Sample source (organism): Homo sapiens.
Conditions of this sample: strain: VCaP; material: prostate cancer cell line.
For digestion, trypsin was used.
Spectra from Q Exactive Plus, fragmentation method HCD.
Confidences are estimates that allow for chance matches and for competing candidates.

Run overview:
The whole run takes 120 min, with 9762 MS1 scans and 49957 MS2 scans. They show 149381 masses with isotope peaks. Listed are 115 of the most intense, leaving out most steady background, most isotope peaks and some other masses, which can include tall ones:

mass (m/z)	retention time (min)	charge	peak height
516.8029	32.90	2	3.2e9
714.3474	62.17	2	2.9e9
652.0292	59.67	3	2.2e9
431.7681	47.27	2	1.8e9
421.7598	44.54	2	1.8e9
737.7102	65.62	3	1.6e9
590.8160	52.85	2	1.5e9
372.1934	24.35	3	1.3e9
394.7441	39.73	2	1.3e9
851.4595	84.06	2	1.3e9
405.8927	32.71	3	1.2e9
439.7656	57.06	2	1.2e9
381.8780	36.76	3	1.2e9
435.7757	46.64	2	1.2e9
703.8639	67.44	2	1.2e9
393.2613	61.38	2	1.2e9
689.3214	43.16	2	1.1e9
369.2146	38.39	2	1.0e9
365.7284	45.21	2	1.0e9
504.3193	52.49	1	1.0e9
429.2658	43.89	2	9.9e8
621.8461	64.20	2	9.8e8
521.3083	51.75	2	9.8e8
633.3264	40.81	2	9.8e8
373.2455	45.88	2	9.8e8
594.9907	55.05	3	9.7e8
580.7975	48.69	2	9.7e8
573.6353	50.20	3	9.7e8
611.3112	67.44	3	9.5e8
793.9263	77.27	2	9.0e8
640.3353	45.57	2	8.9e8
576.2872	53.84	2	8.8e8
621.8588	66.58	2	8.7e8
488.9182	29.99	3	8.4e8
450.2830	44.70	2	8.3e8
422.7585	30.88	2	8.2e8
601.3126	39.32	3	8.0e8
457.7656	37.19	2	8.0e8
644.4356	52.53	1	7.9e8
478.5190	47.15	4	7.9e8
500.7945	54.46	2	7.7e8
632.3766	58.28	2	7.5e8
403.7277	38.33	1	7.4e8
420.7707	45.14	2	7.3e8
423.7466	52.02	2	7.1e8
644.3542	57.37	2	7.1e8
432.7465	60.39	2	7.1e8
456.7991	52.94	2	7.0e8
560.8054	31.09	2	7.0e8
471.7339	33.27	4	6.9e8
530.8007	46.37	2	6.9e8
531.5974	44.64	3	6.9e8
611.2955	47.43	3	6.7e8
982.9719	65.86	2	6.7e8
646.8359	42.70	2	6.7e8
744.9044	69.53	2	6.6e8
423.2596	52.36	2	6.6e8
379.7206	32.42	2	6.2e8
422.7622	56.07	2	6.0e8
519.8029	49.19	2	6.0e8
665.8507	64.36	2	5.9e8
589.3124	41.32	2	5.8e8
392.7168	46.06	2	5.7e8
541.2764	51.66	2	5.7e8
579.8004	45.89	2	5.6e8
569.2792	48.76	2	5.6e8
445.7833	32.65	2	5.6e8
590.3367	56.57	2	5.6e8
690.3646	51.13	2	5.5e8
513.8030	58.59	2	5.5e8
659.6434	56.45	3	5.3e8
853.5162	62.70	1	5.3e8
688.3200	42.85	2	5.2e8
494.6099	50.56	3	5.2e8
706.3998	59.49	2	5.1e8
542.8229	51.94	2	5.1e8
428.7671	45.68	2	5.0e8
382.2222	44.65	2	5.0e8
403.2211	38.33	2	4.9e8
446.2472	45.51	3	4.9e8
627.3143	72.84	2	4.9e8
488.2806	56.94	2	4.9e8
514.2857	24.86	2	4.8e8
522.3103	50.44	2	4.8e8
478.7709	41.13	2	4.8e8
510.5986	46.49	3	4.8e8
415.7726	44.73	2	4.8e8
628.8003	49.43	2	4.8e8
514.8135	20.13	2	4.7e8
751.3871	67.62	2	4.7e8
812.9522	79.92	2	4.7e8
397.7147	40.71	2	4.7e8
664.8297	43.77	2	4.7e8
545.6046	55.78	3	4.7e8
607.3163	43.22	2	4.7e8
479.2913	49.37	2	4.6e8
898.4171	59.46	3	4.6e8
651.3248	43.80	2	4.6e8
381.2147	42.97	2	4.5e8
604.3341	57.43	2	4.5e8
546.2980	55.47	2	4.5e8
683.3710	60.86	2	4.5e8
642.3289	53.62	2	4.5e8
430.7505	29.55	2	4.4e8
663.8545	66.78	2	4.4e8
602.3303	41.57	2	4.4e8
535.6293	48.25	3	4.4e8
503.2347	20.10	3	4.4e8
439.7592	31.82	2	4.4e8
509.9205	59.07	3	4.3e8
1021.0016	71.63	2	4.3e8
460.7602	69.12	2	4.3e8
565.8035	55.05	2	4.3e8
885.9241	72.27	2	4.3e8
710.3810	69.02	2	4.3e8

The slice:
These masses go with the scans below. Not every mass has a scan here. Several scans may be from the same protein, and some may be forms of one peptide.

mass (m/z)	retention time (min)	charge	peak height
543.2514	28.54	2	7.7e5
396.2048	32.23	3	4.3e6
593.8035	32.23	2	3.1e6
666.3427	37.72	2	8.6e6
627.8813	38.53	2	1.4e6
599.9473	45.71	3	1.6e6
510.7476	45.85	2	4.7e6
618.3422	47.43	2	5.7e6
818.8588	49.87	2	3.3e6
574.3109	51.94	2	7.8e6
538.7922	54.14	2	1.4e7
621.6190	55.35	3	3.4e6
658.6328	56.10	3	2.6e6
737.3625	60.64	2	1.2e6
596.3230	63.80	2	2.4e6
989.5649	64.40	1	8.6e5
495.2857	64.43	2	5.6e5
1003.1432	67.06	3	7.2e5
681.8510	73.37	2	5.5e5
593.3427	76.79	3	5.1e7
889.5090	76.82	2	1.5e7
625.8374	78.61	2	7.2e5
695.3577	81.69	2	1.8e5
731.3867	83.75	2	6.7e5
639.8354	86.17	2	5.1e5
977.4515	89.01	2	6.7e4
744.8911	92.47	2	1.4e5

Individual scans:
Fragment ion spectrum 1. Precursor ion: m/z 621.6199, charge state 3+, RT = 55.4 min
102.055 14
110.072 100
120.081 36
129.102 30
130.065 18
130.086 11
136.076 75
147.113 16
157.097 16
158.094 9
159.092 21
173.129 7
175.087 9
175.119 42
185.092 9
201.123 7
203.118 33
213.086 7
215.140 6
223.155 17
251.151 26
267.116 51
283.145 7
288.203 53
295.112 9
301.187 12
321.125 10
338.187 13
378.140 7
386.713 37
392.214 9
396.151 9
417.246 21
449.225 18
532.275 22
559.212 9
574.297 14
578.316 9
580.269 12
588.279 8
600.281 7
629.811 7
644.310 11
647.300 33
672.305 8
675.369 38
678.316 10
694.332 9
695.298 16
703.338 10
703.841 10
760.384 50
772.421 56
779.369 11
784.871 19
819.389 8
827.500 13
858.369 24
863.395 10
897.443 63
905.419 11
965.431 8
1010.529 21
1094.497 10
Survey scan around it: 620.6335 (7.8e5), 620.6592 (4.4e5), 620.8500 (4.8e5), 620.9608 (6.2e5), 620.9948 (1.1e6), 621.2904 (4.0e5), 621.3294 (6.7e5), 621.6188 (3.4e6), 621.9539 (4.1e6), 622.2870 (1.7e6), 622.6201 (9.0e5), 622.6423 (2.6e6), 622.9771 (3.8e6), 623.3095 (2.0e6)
Assignments: immonium E 102.06, immonium H 110.07, immonium F 120.08, immonium Y 136.08, y1-NH3+ 158.09, y1+ 175.12, int(HL-CO) 223.16, int(HL) 251.15, a2+ 267.12, y2+ 288.20, b2+ 295.11, int(EEH-H2O) 378.14, int(EEH) 396.15, y3+ 417.25, y7++ 449.23, y4+ 532.28, int(YEEH) 559.21, y9++ 574.30, prec-CH4SO+++ 600.28, y10-H2O++ 629.81, y5+ 647.30, y11-H2O++ 694.33, y11++ 703.34, y11++ 13C 703.84, y6+ 760.38, y12++ 784.87, y7+ 897.44, y8+ 1010.53
Likeliest peptide: M(ox)FYEEHLHLDDEIR, almost certain, 99%

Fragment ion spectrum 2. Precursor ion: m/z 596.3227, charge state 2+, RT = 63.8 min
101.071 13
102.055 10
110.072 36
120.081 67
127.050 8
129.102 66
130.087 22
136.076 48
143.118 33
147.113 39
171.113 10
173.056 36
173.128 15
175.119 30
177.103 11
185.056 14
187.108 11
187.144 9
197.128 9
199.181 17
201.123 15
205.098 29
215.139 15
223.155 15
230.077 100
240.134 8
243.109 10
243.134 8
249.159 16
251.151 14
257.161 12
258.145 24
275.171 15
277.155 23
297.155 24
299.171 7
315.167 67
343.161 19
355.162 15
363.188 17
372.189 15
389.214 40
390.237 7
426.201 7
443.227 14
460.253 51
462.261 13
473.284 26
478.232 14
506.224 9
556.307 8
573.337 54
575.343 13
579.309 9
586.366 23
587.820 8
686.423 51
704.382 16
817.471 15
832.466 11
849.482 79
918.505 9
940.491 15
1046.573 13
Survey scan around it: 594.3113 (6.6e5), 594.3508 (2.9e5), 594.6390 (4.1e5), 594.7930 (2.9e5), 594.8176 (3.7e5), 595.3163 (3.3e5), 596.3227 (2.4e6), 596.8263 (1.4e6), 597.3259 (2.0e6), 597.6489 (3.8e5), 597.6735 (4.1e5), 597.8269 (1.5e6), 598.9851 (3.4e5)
Assignments: immonium Q 101.07, y1-H2O+ 129.10, y1-NH3+ 130.09, immonium Y 136.08, int(GI-CO) 143.12, y1+ 147.11, int(GI) 171.11, b2+ 173.06, b3+ 230.08, int(NQ) 243.11, int(IY-CO) 249.16, y2-H2O+ 257.16, y2-NH3+ 258.15, y2+ 275.17, int(IY) 277.16, int(LAN) 299.17, a4+ 315.17, b4+ 343.16, y3-NH3+ 372.19, y3+ 389.21, int(IYL) 390.24, y4-NH3+ 443.23, y4+ 460.25, a5+ 478.23, b5+ 506.22, y5-NH3+ 556.31, y5+ 573.34, y6+ 686.42, y7+ 849.48
Likeliest peptide: N(deam)GGIYLLANQK, almost certain, 98%

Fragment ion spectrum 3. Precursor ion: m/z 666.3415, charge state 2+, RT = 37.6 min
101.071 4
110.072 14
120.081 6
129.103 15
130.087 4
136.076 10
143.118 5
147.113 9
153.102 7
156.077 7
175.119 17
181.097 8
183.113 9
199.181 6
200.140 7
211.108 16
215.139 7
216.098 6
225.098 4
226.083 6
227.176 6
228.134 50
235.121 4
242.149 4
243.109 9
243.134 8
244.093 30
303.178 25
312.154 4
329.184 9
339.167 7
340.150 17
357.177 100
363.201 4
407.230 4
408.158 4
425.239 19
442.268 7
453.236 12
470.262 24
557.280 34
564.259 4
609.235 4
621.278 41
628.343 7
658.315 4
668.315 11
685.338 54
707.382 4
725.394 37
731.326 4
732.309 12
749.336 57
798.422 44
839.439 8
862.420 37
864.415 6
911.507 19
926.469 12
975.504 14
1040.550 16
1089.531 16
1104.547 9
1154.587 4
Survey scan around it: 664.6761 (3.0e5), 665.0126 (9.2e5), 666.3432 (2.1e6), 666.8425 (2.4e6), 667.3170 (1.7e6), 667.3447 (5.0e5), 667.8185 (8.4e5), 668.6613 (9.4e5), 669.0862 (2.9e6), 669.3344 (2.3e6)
Assignments: immonium Q 101.07, y1+ 175.12, int(LI-CO) 199.18, a2+ 200.14, b2-NH3+ 211.11, int(EL-CO) 215.14, int(NE-CO) 216.10, int(NE-H2O) 226.08, int(LI) 227.18, b2+ 228.13, int(IQ) 242.15, int(EL) 243.13, int(NE) 244.09, y2+ 303.18, a3+ 329.18, b3-H2O+ 339.17, b3-NH3+ 340.15, b3+ 357.18, a4+ 442.27, b4-NH3+ 453.24, b4+ 470.26, y5-CH4SO+ 557.28, y4+ 564.26, y5+ 621.28, y6-CH4SO+ 685.34, y6-NH3+ 732.31, y6+ 749.34, y7-CH4SO+ 798.42, y7+ 862.42, y8-CH4SO+ 911.51, y8+ 975.50, y9-CH4SO+ 1040.55, y9+ 1104.55, y10-CH4SO+ 1154.59
Likeliest peptide: INELIQGNM(ox)QR, almost certain, 99%

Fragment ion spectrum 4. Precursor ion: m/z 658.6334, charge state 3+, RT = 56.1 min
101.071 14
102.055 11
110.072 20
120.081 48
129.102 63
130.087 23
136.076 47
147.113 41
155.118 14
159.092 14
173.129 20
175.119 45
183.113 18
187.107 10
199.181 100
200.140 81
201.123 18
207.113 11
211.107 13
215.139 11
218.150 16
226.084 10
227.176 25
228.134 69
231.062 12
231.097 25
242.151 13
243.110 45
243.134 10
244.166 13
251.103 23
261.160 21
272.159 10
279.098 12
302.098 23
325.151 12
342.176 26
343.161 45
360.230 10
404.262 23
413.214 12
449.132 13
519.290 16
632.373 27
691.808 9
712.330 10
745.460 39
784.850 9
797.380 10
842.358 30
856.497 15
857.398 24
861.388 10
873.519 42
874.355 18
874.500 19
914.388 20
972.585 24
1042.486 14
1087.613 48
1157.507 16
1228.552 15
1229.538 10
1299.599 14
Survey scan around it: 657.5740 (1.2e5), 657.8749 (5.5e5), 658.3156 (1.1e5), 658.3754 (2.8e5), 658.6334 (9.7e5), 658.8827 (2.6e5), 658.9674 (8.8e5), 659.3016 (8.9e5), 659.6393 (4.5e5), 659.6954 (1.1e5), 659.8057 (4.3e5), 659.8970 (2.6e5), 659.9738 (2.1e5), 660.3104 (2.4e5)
Assignments: immonium E 102.06, immonium F 120.08, y1-H2O+ 129.10, y1-NH3+ 130.09, y1+ 147.11, immonium W 159.09, y3++ 183.11, a2+ 199.18, y2-H2O+ 200.14, y2-NH3+ 201.12, y2+ 218.15, b2+ 227.18, int(DDA) 302.10, int(DDAM(ox)) 449.13, y5+ 712.33, y15-CH4SO++ 842.36, y15++ 874.36, y7+ 914.39, y8+ 1042.49, y9+ 1157.51, y10+ 1228.55
Likeliest peptide: LLDDAM(ox)AADKSDEW(diox)FAK, highly likely, 85%

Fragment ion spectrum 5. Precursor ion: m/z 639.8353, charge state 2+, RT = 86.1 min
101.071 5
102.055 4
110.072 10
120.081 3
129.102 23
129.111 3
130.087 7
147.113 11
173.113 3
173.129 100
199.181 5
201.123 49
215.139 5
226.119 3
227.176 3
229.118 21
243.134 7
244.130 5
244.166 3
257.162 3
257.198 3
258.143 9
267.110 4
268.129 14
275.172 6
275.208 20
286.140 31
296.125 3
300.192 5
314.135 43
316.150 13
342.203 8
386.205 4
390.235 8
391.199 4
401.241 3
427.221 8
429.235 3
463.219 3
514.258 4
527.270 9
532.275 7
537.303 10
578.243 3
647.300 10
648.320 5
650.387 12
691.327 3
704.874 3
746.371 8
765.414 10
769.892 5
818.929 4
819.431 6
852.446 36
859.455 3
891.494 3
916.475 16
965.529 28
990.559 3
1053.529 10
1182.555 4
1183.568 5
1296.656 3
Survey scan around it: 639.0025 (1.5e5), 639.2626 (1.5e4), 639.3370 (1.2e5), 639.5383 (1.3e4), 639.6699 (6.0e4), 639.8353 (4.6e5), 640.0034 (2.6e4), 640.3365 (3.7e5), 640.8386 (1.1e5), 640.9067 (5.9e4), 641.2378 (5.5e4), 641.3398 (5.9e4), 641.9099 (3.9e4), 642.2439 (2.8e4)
Assignments: immonium F 120.08, y1-H2O+ 129.10, y1-NH3+ 130.09, y1+ 147.11, y2-H2O+ 257.20, y2+ 275.21, a3+ 286.14, b3-H2O+ 296.13, b3+ 314.14, int(ISD) 316.15, y3+ 390.24, int(FDK) 391.20, b4+ 427.22, int(IISD) 429.24, int(SDIF) 463.22, y4+ 537.30, y5+ 650.39, y6+ 765.41, y7+ 852.45, y8+ 965.53
Likeliest peptide: (fo)-DGIISDIFDKK, more likely than not, 80%

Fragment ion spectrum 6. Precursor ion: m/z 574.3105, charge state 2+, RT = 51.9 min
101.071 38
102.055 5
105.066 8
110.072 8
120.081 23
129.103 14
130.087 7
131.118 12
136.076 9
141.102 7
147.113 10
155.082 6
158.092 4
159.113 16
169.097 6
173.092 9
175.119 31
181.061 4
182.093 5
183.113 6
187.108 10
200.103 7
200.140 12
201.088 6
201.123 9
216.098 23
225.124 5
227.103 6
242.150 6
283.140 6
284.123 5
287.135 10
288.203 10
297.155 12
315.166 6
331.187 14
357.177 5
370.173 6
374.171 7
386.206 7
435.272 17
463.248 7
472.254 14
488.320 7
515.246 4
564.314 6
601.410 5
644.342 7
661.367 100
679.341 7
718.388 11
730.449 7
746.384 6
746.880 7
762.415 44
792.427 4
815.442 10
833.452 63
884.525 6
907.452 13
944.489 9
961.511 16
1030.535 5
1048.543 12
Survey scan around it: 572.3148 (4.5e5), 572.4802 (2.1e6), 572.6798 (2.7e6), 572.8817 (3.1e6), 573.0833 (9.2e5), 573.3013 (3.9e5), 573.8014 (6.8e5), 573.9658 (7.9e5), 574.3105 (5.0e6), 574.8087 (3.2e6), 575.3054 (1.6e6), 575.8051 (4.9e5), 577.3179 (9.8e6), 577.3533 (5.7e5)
Assignments: immonium Q 101.07, immonium E 102.06, immonium F 120.08, int(AT-H2O) 155.08, y1-NH3+ 158.09, a2+ 159.11, b2-H2O+ 169.10, int(AT) 173.09, y1+ 175.12, b2+ 187.11, int(QA) 200.10, int(SQ) 216.10, int(PE) 227.10, int(SQA) 287.14, y2+ 288.20, b3-H2O+ 297.16, b3+ 315.17, y5++ 331.19, int(PEF) 374.17, b4+ 386.21, y3+ 435.27, y8-H2O++ 472.25, y4+ 564.31, y5-NH3+ 644.34, y5+ 661.37, y6+ 762.42, y7-H2O+ 815.44, y7+ 833.45, y8-NH3+ 944.49, y8+ 961.51, y9-H2O+ 1030.54, y9+ 1048.54
Likeliest peptide: VSQATPEFLR, almost certain, 99%

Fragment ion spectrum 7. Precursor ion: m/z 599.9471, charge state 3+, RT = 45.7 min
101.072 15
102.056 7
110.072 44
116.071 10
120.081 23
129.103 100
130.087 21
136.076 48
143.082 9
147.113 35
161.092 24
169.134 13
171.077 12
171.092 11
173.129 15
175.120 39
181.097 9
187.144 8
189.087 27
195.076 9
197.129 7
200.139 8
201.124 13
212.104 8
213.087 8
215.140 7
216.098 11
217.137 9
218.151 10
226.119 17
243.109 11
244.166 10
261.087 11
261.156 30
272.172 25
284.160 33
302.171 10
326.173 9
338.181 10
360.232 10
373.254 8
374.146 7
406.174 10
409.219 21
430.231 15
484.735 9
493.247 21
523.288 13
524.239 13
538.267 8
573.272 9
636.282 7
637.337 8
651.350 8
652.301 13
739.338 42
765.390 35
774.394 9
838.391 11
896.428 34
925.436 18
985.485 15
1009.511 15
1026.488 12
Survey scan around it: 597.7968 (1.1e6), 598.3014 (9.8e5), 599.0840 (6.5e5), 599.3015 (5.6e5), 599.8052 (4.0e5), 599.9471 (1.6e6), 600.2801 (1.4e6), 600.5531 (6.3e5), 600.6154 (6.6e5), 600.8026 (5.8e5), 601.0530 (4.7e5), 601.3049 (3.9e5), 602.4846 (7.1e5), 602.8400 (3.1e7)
Assignments: immonium Q 101.07, immonium H 110.07, immonium F 120.08, immonium Y 136.08, y1+ 175.12, b2-NH3+ 195.08, b2+ 212.10, y3+ 409.22, y4+ 524.24, y10-H2O++ 573.27, y5+ 652.30, y6+ 739.34, y7+ 838.39, b8-CH4SO+ 896.43, y8+ 925.44, y9+ 1026.49
Likeliest peptide: NPM(ox)YIHTSVSQDFSR, almost certain, 99%

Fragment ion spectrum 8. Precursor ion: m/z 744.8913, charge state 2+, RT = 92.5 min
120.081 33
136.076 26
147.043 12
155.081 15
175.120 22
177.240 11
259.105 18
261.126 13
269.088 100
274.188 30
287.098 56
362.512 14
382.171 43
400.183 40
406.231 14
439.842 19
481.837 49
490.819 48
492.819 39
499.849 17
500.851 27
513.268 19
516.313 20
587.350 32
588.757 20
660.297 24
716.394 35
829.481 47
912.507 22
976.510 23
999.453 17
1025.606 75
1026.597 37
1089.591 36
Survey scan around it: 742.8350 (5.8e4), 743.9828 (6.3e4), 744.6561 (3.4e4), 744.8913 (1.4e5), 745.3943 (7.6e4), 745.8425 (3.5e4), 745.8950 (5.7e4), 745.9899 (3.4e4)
Assignments: a3+ 259.11, int(IM(ox)) 261.13, b3-H2O+ 269.09, y2+ 274.19, b3+ 287.10, b4-H2O+ 382.17, b4+ 400.18, y7-H2O++ 406.23, b5+ 513.27, y4+ 516.31, y5+ 587.35, b6+ 660.30, y6+ 716.39, y7+ 829.48, y8+ 976.51, y9+ 1089.59
Likeliest peptide: (fo)-GNSIIM(ox)LEALERV, highly likely, 85%

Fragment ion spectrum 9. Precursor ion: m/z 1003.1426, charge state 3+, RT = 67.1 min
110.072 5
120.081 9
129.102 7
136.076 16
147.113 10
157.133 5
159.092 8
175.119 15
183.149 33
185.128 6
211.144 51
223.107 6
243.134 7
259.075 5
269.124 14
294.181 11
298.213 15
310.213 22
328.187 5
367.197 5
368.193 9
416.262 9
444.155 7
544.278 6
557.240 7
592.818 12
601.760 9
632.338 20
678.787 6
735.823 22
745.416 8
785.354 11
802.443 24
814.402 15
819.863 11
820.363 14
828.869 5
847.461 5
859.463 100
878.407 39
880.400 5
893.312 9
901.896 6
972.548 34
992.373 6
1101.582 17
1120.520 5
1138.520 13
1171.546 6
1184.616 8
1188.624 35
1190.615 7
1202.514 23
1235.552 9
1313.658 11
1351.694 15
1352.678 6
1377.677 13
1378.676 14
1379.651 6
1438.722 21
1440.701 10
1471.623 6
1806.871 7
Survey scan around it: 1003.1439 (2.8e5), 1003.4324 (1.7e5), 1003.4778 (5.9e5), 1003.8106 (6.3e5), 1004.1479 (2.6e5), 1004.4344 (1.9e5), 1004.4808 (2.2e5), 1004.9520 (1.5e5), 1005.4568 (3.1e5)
Assignments: immonium H 110.07, immonium Y 136.08, y1+ 175.12, a2+ 183.15, b2+ 211.14, int(EI) 243.13, int(PGN) 269.12, b3+ 310.21, int(PGNV) 368.19, y3+ 416.26, b10++ 601.76, y5+ 632.34, b13++ 735.82, y6+ 745.42, b14++ 785.35, y7+ 802.44, b15-H2O++ 819.86, b15-NH3++ 820.36, b15++ 828.87, y8+ 859.46, b16-NH3++ 901.90, y9+ 972.55, y10+ 1101.58, b10-CH4SO+ 1138.52, y11+ 1188.62, b10+ 1202.51, y12+ 1351.69, y13+ 1438.72
Likeliest peptide: PLVYNM(ox)SHEDPGNVSYSEIGGLSEQIR, almost certain, 99%

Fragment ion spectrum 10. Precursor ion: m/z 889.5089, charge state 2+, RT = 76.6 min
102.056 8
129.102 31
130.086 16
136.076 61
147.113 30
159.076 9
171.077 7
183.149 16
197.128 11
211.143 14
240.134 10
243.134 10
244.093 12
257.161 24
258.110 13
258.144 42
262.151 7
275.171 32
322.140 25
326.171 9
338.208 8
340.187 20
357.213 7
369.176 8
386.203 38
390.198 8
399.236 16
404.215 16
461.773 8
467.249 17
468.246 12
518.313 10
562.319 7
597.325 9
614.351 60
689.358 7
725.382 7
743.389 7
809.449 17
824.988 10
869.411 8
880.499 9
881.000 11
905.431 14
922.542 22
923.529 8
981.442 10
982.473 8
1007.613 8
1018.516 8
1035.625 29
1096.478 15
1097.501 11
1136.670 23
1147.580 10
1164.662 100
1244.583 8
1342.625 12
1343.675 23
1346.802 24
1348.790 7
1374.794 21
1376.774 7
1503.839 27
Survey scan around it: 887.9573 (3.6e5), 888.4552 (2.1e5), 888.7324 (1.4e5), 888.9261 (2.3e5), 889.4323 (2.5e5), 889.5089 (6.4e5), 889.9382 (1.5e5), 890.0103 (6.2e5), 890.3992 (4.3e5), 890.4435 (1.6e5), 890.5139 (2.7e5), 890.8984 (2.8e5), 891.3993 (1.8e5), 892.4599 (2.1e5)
Assignments: a1+ 102.06, y1-H2O+ 129.10, y1-NH3+ 130.09, y1+ 147.11, int(PI-CO) 183.15, int(PI) 211.14, b2+ 243.13, y2-H2O+ 257.16, int(EQ) 258.11, y2-NH3+ 258.14, y2+ 275.17, int(LEP) 340.19, y3-H2O+ 386.20, b3+ 399.24, y3+ 404.22, b8++ 461.77, int(PIEQ) 468.25, b9++ 518.31, y5-NH3+ 597.33, y5+ 614.35, y6-H2O+ 725.38, y6+ 743.39, b7+ 809.45, y14++ 824.99, prec-H2O++ 880.50, prec-NH3++ 881.00, b8+ 922.54, b9+ 1035.63, a10+ 1136.67, b10+ 1164.66, a12+ 1346.80, b12+ 1374.79, b13+ 1503.84
Likeliest peptide: EIRPALELLEPIEQK, almost certain, 99%

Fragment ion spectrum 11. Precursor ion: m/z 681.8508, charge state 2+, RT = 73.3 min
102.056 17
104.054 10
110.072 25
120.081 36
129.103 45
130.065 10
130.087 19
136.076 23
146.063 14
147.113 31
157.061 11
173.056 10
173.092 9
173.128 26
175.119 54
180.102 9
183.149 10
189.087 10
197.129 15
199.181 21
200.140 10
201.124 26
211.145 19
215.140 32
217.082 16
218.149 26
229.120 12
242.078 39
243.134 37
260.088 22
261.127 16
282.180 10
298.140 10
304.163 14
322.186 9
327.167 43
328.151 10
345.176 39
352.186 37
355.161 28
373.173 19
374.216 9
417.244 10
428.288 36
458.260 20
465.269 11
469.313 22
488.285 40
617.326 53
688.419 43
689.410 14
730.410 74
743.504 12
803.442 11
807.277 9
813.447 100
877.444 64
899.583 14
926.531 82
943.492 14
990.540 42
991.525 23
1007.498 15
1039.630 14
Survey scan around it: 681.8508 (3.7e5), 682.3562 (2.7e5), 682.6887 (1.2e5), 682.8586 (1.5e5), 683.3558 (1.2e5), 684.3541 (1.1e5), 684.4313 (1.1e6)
Assignments: immonium E 102.06, immonium M 104.05, b2+ 173.06, y1+ 175.12, b3-H2O+ 242.08, b3+ 260.09, y2+ 304.16, a4+ 345.18, b4-H2O+ 355.16, b4+ 373.17, y3+ 417.24, y4+ 488.29, y5+ 617.33, y6+ 730.41, y7-CH4SO+ 813.45, y7+ 877.44, y8-CH4SO+ 926.53
Likeliest peptide: GN(deam)SIIM(ox)LEALER, almost certain, 98%

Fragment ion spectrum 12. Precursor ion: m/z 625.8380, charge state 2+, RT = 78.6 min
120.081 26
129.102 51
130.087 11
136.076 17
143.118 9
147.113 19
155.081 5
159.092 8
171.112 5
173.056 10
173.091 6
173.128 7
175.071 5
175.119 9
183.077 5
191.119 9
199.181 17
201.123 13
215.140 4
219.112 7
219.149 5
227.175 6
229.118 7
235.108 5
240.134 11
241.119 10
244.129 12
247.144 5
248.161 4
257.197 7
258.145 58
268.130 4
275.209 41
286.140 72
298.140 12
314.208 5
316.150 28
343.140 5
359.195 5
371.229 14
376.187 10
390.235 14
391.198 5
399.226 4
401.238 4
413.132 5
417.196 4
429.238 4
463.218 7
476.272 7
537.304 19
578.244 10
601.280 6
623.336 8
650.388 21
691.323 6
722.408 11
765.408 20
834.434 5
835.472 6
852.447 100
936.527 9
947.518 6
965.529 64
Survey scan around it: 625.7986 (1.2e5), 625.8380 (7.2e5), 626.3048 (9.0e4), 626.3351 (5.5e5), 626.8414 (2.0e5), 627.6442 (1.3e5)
Assignments: immonium F 120.08, y1-H2O+ 129.10, y1-NH3+ 130.09, int(GI-CO) 143.12, y1+ 147.11, int(GI) 171.11, b2+ 173.06, int(IS-CO) 173.13, int(II-CO) 199.18, int(IS) 201.12, int(II) 227.18, int(DI) 229.12, int(DK) 244.13, y2-H2O+ 257.20, a3+ 258.15, b3-H2O+ 268.13, y2+ 275.21, b3+ 286.14, int(ISD-H2O) 298.14, int(IIS) 314.21, int(ISD) 316.15, a4+ 371.23, int(DIF) 376.19, y3+ 390.24, int(FDK) 391.20, b4+ 399.23, int(SDIF) 463.22, y4+ 537.30, b6+ 601.28, y5+ 650.39, y6+ 765.41, y7-H2O+ 834.43, y7+ 852.45, y8-H2O+ 947.52, y8+ 965.53
Likeliest peptide: DGIISDIFDKK, almost certain, 99%

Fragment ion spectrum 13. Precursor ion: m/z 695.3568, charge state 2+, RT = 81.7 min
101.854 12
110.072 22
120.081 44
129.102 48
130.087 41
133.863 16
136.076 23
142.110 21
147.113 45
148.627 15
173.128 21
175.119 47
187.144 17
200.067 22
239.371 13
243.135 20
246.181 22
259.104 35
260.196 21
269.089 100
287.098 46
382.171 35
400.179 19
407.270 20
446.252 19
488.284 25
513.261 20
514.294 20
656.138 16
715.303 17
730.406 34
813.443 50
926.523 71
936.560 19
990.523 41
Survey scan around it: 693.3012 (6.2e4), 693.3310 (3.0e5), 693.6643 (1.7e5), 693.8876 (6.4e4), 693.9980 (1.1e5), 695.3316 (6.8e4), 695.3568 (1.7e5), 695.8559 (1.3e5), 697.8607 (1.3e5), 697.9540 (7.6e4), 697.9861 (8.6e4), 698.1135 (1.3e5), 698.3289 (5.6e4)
Compared with scan 8, this peptide measures about 99.07 Da lighter. Recurring here: scan 8's b3+, b4+ and b5+. Moved by the same mass: that scan's y2+ to 175.12 (y1+ here), y5+ to 488.28 (y4+ here), y7+ to 730.41 (y6+ here), y9+ to 990.52 (y8+ here).
Assignments: y1+ 175.12, b2+ 200.07, int(LE) 243.14, a3+ 259.10, b3-H2O+ 269.09, b3+ 287.10, b4-H2O+ 382.17, b4+ 400.18, y4+ 488.28, b5+ 513.26, y6+ 730.41, y7-CH4SO+ 813.44, y8-CH4SO+ 926.52, y8+ 990.52
Likeliest peptide: (fo)-GNSIIM(ox)LEALER, highly likely, 90%

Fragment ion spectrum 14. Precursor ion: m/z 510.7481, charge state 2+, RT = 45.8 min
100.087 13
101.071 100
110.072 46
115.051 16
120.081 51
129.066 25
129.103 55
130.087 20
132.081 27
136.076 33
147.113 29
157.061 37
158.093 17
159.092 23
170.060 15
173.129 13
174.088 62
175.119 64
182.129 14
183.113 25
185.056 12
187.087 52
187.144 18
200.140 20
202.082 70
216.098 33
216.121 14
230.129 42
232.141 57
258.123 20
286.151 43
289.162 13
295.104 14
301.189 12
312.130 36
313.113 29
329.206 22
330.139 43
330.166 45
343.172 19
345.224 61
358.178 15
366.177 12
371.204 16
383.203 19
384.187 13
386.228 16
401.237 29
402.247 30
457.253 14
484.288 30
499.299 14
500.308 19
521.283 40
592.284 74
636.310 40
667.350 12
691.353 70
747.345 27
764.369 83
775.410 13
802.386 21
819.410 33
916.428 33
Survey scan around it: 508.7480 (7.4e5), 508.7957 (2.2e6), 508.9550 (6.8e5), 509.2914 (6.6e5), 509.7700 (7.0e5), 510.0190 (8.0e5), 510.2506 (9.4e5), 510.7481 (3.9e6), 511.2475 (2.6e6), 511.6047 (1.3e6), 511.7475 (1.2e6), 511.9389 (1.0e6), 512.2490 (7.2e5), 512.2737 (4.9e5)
Assignments: immonium Q 101.07, immonium F 120.08, y1-NH3+ 158.09, a2+ 174.09, y1+ 175.12, b2-NH3+ 185.06, b2+ 202.08, y2+ 232.14, y6-NH3++ 358.18, y4+ 457.25, y7-NH3+ 802.39, y7+ 819.41
Likeliest peptide: NSSFQQPGR, more likely than not, 65%

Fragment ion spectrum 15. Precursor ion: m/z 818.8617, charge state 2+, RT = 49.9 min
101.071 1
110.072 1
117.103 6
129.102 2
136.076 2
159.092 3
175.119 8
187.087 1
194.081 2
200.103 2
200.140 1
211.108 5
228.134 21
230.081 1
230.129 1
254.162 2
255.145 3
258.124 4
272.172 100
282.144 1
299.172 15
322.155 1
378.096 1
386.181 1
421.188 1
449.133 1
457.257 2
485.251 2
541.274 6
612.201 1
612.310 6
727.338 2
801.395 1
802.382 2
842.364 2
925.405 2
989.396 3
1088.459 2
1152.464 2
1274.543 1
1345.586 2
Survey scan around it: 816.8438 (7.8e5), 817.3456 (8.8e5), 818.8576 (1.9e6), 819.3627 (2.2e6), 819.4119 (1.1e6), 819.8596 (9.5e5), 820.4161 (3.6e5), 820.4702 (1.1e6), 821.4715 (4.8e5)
Assignments: immonium Q 101.07, immonium Y 136.08, immonium W 159.09, y1+ 175.12, int(QA) 200.10, a2+ 200.14, b2-NH3+ 211.11, b2+ 228.13, int(AW-CO) 230.13, y2-H2O+ 254.16, y2-NH3+ 255.15, int(AW) 258.12, y2+ 272.17, b3-NH3+ 282.14, b3+ 299.17, int(M(ox)DD) 378.10, int(QAW) 386.18, int(AWY) 421.19, int(M(ox)DDA) 449.13, a4+ 457.26, b4+ 485.25, y5+ 541.27, y6+ 612.31, y7+ 727.34, y8+ 842.36, y9-CH4SO+ 925.41, y9+ 989.40, y10-CH4SO+ 1088.46, y10+ 1152.46, y11-CH4SO+ 1274.54, y12-CH4SO+ 1345.59
Likeliest peptide: VQAWYM(ox)DDAPGDPR, almost certain, 99%

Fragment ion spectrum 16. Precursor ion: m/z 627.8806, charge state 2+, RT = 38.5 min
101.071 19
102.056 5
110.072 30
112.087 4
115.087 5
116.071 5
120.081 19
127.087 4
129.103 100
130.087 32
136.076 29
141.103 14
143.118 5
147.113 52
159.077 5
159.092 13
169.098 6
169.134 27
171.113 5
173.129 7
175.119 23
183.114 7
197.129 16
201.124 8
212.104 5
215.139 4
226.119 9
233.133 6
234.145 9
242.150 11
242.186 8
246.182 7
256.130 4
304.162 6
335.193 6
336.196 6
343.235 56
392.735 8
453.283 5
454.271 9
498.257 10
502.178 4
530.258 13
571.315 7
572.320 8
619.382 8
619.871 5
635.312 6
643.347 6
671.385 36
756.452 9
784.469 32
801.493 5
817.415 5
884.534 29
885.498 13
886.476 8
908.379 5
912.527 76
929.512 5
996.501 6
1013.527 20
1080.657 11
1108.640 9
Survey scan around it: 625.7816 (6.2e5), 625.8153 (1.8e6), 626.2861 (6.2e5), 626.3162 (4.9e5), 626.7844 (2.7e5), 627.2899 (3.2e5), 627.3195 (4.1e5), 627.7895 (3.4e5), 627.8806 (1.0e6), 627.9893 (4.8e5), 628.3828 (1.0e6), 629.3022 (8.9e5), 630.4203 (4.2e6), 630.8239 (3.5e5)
Assignments: immonium Q 101.07, immonium R-NH3 112.09, y1-H2O+ 129.10, y1-NH3+ 130.09, y1+ 147.11, y2+ 246.18, b7++ 336.20, y3+ 343.24, b8++ 392.74, y4-H2O+ 453.28, y4-NH3+ 454.27, b6+ 572.32, b7+ 671.39, b8+ 784.47, a9+ 884.53, b9+ 912.53, a11+ 1080.66, b11+ 1108.64
Likeliest peptide: RVGTASVLQPVK, almost certain, 99%

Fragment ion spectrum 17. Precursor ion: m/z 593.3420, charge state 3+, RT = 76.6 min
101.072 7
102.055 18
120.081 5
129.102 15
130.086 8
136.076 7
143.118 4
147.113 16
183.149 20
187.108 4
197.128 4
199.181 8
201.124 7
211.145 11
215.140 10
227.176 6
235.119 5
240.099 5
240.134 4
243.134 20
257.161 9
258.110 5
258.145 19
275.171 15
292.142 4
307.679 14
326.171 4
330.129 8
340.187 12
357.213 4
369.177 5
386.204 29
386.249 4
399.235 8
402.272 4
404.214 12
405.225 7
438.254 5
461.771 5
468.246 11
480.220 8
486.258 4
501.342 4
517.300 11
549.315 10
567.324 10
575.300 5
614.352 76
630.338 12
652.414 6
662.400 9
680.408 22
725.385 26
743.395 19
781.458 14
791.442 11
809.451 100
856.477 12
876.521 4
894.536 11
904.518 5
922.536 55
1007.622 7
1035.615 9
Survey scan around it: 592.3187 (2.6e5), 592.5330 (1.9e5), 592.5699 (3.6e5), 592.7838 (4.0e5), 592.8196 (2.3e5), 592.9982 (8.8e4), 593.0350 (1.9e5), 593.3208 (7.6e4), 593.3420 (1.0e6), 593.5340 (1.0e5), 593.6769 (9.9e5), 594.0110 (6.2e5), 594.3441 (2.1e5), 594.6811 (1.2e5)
The same neutral mass as scan 10, at another charge and at about the same time. Shared peaks include scan 10's b8+, b8++, b9+, y1+, y2+, y3+, y5+ and y6+.
Assignments: immonium Q 101.07, a1+ 102.06, y1-H2O+ 129.10, y1-NH3+ 130.09, y1+ 147.11, int(PI-CO) 183.15, int(LL-CO) 199.18, int(PI) 211.15, a2+ 215.14, int(LL) 227.18, int(EQ-H2O) 240.10, b4-NH3++ 240.13, b2+ 243.13, y2-H2O+ 257.16, int(EQ) 258.11, y2-NH3+ 258.15, y2+ 275.17, y5++ 307.68, int(LEP) 340.19, y3-H2O+ 386.20, b3+ 399.24, y3+ 404.21, b7++ 405.23, b8++ 461.77, int(PIEQ) 468.25, y4+ 517.30, b5-H2O+ 549.32, b5+ 567.32, y5+ 614.35, a6+ 652.41, b6-H2O+ 662.40, b6+ 680.41, y6-H2O+ 725.39, y6+ 743.40, a7+ 781.46, b7-H2O+ 791.44, b7+ 809.45, y7+ 856.48, a8+ 894.54, b8-H2O+ 904.52, b8+ 922.54, a9+ 1007.62, b9+ 1035.62
Likeliest peptide: EIRPALELLEPIEQK, almost certain, 99%

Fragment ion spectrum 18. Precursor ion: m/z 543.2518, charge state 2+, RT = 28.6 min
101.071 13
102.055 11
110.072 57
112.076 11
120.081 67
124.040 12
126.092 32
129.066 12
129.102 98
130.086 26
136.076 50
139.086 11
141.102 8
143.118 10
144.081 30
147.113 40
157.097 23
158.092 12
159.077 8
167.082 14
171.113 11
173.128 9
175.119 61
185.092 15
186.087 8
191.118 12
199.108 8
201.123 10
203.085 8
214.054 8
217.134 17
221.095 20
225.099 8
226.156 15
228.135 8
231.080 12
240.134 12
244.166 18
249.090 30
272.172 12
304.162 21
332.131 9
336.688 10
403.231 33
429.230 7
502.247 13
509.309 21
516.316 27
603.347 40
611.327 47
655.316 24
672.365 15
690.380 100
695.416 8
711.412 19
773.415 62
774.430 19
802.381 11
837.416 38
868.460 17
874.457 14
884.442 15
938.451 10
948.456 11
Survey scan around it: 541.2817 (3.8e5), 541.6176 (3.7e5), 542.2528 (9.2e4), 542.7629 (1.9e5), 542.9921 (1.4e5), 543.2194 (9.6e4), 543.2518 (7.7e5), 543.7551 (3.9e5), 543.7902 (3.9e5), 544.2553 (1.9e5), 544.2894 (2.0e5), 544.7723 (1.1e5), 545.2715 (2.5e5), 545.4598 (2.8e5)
Assignments: immonium E 102.06, y1-NH3+ 158.09, y1+ 175.12, b2-CH4SO+ 185.09, a2+ 221.10, b2-H2O+ 231.08, b2+ 249.09, y2+ 304.16, b3-CH4SO+ 332.13, y6-H2O++ 336.69, y3+ 403.23, y4+ 516.32, y5+ 603.35, y6-H2O+ 672.37, y6+ 690.38, y7-CH4SO+ 773.42, y7+ 837.42
Likeliest peptide: M(ox)TM(ox)SSLVER, almost certain, 99%

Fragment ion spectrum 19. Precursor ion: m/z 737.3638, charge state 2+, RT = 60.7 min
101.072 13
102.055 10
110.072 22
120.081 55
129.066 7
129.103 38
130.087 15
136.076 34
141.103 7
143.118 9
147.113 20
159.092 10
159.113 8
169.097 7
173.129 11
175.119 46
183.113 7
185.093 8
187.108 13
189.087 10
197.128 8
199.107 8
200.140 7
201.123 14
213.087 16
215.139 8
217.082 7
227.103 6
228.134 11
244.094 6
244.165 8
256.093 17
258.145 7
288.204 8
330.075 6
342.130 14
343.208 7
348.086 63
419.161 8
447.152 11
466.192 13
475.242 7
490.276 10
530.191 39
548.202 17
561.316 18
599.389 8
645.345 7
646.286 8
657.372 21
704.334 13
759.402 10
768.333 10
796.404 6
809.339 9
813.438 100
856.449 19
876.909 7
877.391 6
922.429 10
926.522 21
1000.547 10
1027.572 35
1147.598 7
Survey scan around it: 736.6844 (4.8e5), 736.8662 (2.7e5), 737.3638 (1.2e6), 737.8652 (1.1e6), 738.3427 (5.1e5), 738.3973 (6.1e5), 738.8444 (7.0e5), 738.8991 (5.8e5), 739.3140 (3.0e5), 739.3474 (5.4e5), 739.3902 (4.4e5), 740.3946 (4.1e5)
Assignments: int(AG-CO) 101.07, immonium H 110.07, int(AG) 129.07, immonium Y 136.08, int(PA-CO) 141.10, int(PA) 169.10, int(VT-CO) 173.13, y1+ 175.12, int(VT-H2O) 183.11, int(TL-H2O) 197.13, int(VT) 201.12, int(TL) 215.14, b3-H2O+ 330.08, b3+ 348.09, a4+ 419.16, b4+ 447.15, y3+ 475.24, b5-H2O+ 530.19, b5+ 548.20, y5+ 645.35, y7-NH3+ 796.40, y7+ 813.44, y8+ 926.52, y9+ 1027.57
Likeliest peptide: (fo)-GDM(ox)VTLPAGIYHR, highly likely, 85%

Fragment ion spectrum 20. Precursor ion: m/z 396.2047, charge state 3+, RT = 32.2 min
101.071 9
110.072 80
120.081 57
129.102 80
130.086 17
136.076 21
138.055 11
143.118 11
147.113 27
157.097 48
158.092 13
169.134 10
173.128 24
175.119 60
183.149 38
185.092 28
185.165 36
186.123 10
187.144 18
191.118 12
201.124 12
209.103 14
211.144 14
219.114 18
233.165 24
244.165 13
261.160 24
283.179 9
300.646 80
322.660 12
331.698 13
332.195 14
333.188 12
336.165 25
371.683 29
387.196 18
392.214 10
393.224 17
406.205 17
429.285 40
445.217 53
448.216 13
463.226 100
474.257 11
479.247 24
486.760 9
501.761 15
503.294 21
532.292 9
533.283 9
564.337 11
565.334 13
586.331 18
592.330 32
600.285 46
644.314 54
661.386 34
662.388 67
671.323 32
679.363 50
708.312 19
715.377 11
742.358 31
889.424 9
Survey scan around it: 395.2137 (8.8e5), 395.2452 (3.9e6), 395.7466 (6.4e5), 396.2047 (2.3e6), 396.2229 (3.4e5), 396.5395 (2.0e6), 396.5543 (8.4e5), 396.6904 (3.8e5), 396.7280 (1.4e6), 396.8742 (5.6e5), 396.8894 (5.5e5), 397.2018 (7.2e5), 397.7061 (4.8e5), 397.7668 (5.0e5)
Assignments: immonium H 110.07, immonium F 120.08, a2+ 157.10, y1-NH3+ 158.09, y1+ 175.12, int(PL-CO) 183.15, b2+ 185.09, int(FA-CO) 191.12, int(AH) 209.10, int(PL) 211.14, int(FA) 219.11, int(LF-CO) 233.17, int(LF) 261.16, y6++ 300.65, int(LFA) 332.20, y7++ 336.17, y8++ 371.68, y4+ 406.21, y9++ 445.22, y5+ 463.23, y10++ 501.76, y6+ 600.29, y7+ 671.32, y8+ 742.36, y9+ 889.42
Likeliest peptide: SPLFAAHGGSSR, almost certain, 99%

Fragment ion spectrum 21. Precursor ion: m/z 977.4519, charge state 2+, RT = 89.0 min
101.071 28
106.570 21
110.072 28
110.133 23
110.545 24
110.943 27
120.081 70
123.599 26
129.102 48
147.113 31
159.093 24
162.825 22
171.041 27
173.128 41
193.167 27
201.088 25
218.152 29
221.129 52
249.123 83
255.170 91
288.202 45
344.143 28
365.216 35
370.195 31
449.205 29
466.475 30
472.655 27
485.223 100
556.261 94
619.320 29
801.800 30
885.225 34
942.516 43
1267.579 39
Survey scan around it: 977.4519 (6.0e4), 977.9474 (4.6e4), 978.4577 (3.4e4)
Assignments: immonium F 120.08, y1-H2O+ 129.10, y1+ 147.11, immonium W 159.09, y2+ 218.15, b2+ 255.17, int(LDD) 344.14, y3+ 365.22, b3+ 370.20, b4+ 485.22, b5+ 556.26, y11+ 1267.58
Likeliest peptide: (fo)-LLDDAMAADKSDEWFAK, highly likely, 85%

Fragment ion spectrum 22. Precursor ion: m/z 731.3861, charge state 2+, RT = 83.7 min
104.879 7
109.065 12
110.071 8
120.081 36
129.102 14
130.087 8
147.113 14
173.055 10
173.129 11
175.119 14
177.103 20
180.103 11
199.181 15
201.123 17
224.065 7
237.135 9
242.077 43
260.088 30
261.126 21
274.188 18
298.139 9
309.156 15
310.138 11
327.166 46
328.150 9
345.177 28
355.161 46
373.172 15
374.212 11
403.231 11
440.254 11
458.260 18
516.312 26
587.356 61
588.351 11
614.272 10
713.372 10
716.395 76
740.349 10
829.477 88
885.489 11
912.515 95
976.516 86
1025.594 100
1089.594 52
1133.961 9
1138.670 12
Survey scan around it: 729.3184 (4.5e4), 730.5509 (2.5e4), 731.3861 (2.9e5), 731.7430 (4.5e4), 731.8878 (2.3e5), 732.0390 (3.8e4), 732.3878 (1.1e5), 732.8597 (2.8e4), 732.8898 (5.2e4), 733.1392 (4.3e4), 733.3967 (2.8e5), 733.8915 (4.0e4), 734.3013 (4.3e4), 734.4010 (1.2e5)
Relative to scan 11, the neutral mass is about 99.07 Da heavier. The peaks in common include scan 11's b2+, b3+ and b4+. Moved by the same mass: scan 11's y1+ to 274.19 (y2+ here), y2+ to 403.23 (y3+ here), y3+ to 516.31 (y4+ here), y4+ to 587.36 (y5+ here), y5+ to 716.40 (y6+ here).
Assignments: b2+ 173.06, int(SI-CO) 173.13, int(SI) 201.12, b3-H2O+ 242.08, b3+ 260.09, int(IM(ox)) 261.13, y2+ 274.19, a4+ 345.18, b4-H2O+ 355.16, b4+ 373.17, int(IIM(ox)) 374.21, y3+ 403.23, y4+ 516.31, y5+ 587.36, y6+ 716.40, y7+ 829.48, y8-CH4SO+ 912.52, y8+ 976.52, y9-CH4SO+ 1025.59, y9+ 1089.59
Likeliest peptide: GN(deam)SIIM(ox)LEALERV, almost certain, 98%

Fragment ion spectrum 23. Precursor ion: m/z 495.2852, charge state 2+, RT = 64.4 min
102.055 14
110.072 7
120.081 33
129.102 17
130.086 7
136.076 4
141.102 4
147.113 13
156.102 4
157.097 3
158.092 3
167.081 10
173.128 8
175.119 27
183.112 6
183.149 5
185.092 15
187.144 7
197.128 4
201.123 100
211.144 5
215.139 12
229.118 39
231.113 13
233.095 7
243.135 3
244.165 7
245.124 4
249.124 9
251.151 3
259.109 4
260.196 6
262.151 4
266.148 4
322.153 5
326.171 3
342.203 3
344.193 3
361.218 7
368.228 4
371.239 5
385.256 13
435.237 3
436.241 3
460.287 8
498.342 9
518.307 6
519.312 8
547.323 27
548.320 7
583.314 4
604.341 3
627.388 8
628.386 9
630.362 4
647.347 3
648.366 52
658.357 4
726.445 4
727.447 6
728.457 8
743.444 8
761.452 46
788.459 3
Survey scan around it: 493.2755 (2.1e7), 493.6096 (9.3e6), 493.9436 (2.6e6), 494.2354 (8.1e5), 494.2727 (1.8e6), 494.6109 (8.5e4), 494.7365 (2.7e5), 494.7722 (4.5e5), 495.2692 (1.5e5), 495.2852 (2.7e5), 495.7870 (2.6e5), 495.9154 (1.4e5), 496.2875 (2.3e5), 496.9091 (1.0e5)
Assignments: y1-NH3+ 158.09, y1+ 175.12, int(LT-CO) 187.14, int(LT-H2O) 197.13, a2+ 201.12, int(LT) 215.14, b2+ 229.12, y2-NH3+ 245.12, y2+ 262.15, b3+ 342.20, y3-NH3+ 344.19, y3+ 361.22, y4+ 460.29, y5+ 547.32, y6-H2O+ 630.36, y6+ 648.37, y7-H2O+ 743.44, y7+ 761.45
Likeliest peptide: DILTSVVSR, almost certain, 99%

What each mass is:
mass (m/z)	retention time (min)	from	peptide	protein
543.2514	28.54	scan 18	M(ox)TM(ox)SSLVER	SBF1
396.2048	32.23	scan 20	SPLFAAHGGSSR	NADSYN1
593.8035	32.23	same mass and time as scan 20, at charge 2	SPLFAAHGGSSR	NADSYN1
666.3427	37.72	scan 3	INELIQGNM(ox)QR	SAP130
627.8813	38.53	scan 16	RVGTASVLQPVK	QRICH1
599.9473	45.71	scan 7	NPM(ox)YIHTSVSQDFSR	SCML2
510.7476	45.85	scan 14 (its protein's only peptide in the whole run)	NSSFQQPGR (uncertain)	MAPRE2, if the peptide is right (rests on one peptide)
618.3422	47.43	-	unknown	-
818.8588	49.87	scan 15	VQAWYM(ox)DDAPGDPR	ADI1
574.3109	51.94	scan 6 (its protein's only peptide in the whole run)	VSQATPEFLR	SCYL3 (rests on one peptide)
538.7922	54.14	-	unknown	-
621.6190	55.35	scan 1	M(ox)FYEEHLHLDDEIR	ADI1
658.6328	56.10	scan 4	LLDDAM(ox)AADKSDEW(diox)FAK	GLOD4
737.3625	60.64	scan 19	(fo)-GDM(ox)VTLPAGIYHR	ADI1
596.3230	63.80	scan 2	N(deam)GGIYLLANQK	NADSYN1
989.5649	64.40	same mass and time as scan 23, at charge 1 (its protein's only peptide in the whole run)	DILTSVVSR	TADA1 (rests on one peptide)
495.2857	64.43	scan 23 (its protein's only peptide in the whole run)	DILTSVVSR	TADA1 (rests on one peptide)
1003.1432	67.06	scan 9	PLVYNM(ox)SHEDPGNVSYSEIGGLSEQIR	PSMC6
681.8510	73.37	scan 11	GN(deam)SIIM(ox)LEALER	SNRPGP15 (or a close relative)
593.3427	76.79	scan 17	EIRPALELLEPIEQK	GDI2
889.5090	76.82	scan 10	EIRPALELLEPIEQK	GDI2
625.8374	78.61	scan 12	DGIISDIFDKK	EIF2AK2
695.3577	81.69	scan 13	(fo)-GNSIIM(ox)LEALER	SNRPGP15 (or a close relative)
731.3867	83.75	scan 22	GN(deam)SIIM(ox)LEALERV	SNRPGP15 (or a close relative)
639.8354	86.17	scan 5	(fo)-DGIISDIFDKK (uncertain)	EIF2AK2, if the peptide is right
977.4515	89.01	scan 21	(fo)-LLDDAMAADKSDEWFAK	GLOD4
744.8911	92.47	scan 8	(fo)-GNSIIM(ox)LEALERV	SNRPGP15 (or a close relative)

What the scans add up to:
- Scans 1, 15 and 19: 3 peptides of Acireductone dioxygenase (ADI1, Q9BV57). These scans cover residues 2-15, 83-96 and 122-134 of its 179 residues.
- Scans 2 and 20: 2 peptides of Glutamine-dependent NAD(+) synthetase (NADSYN1, Q6IA69). These scans cover residues 223-233 and 465-476 of its 706 residues.
- Scans 8, 11, 13 and 22: 2 peptides of Putative small nuclear ribonucleoprotein G-like protein 15 (SNRPGP15, A8MWD9). These scans cover residues 64-76 of its 76 residues. Each could also come from a close relative.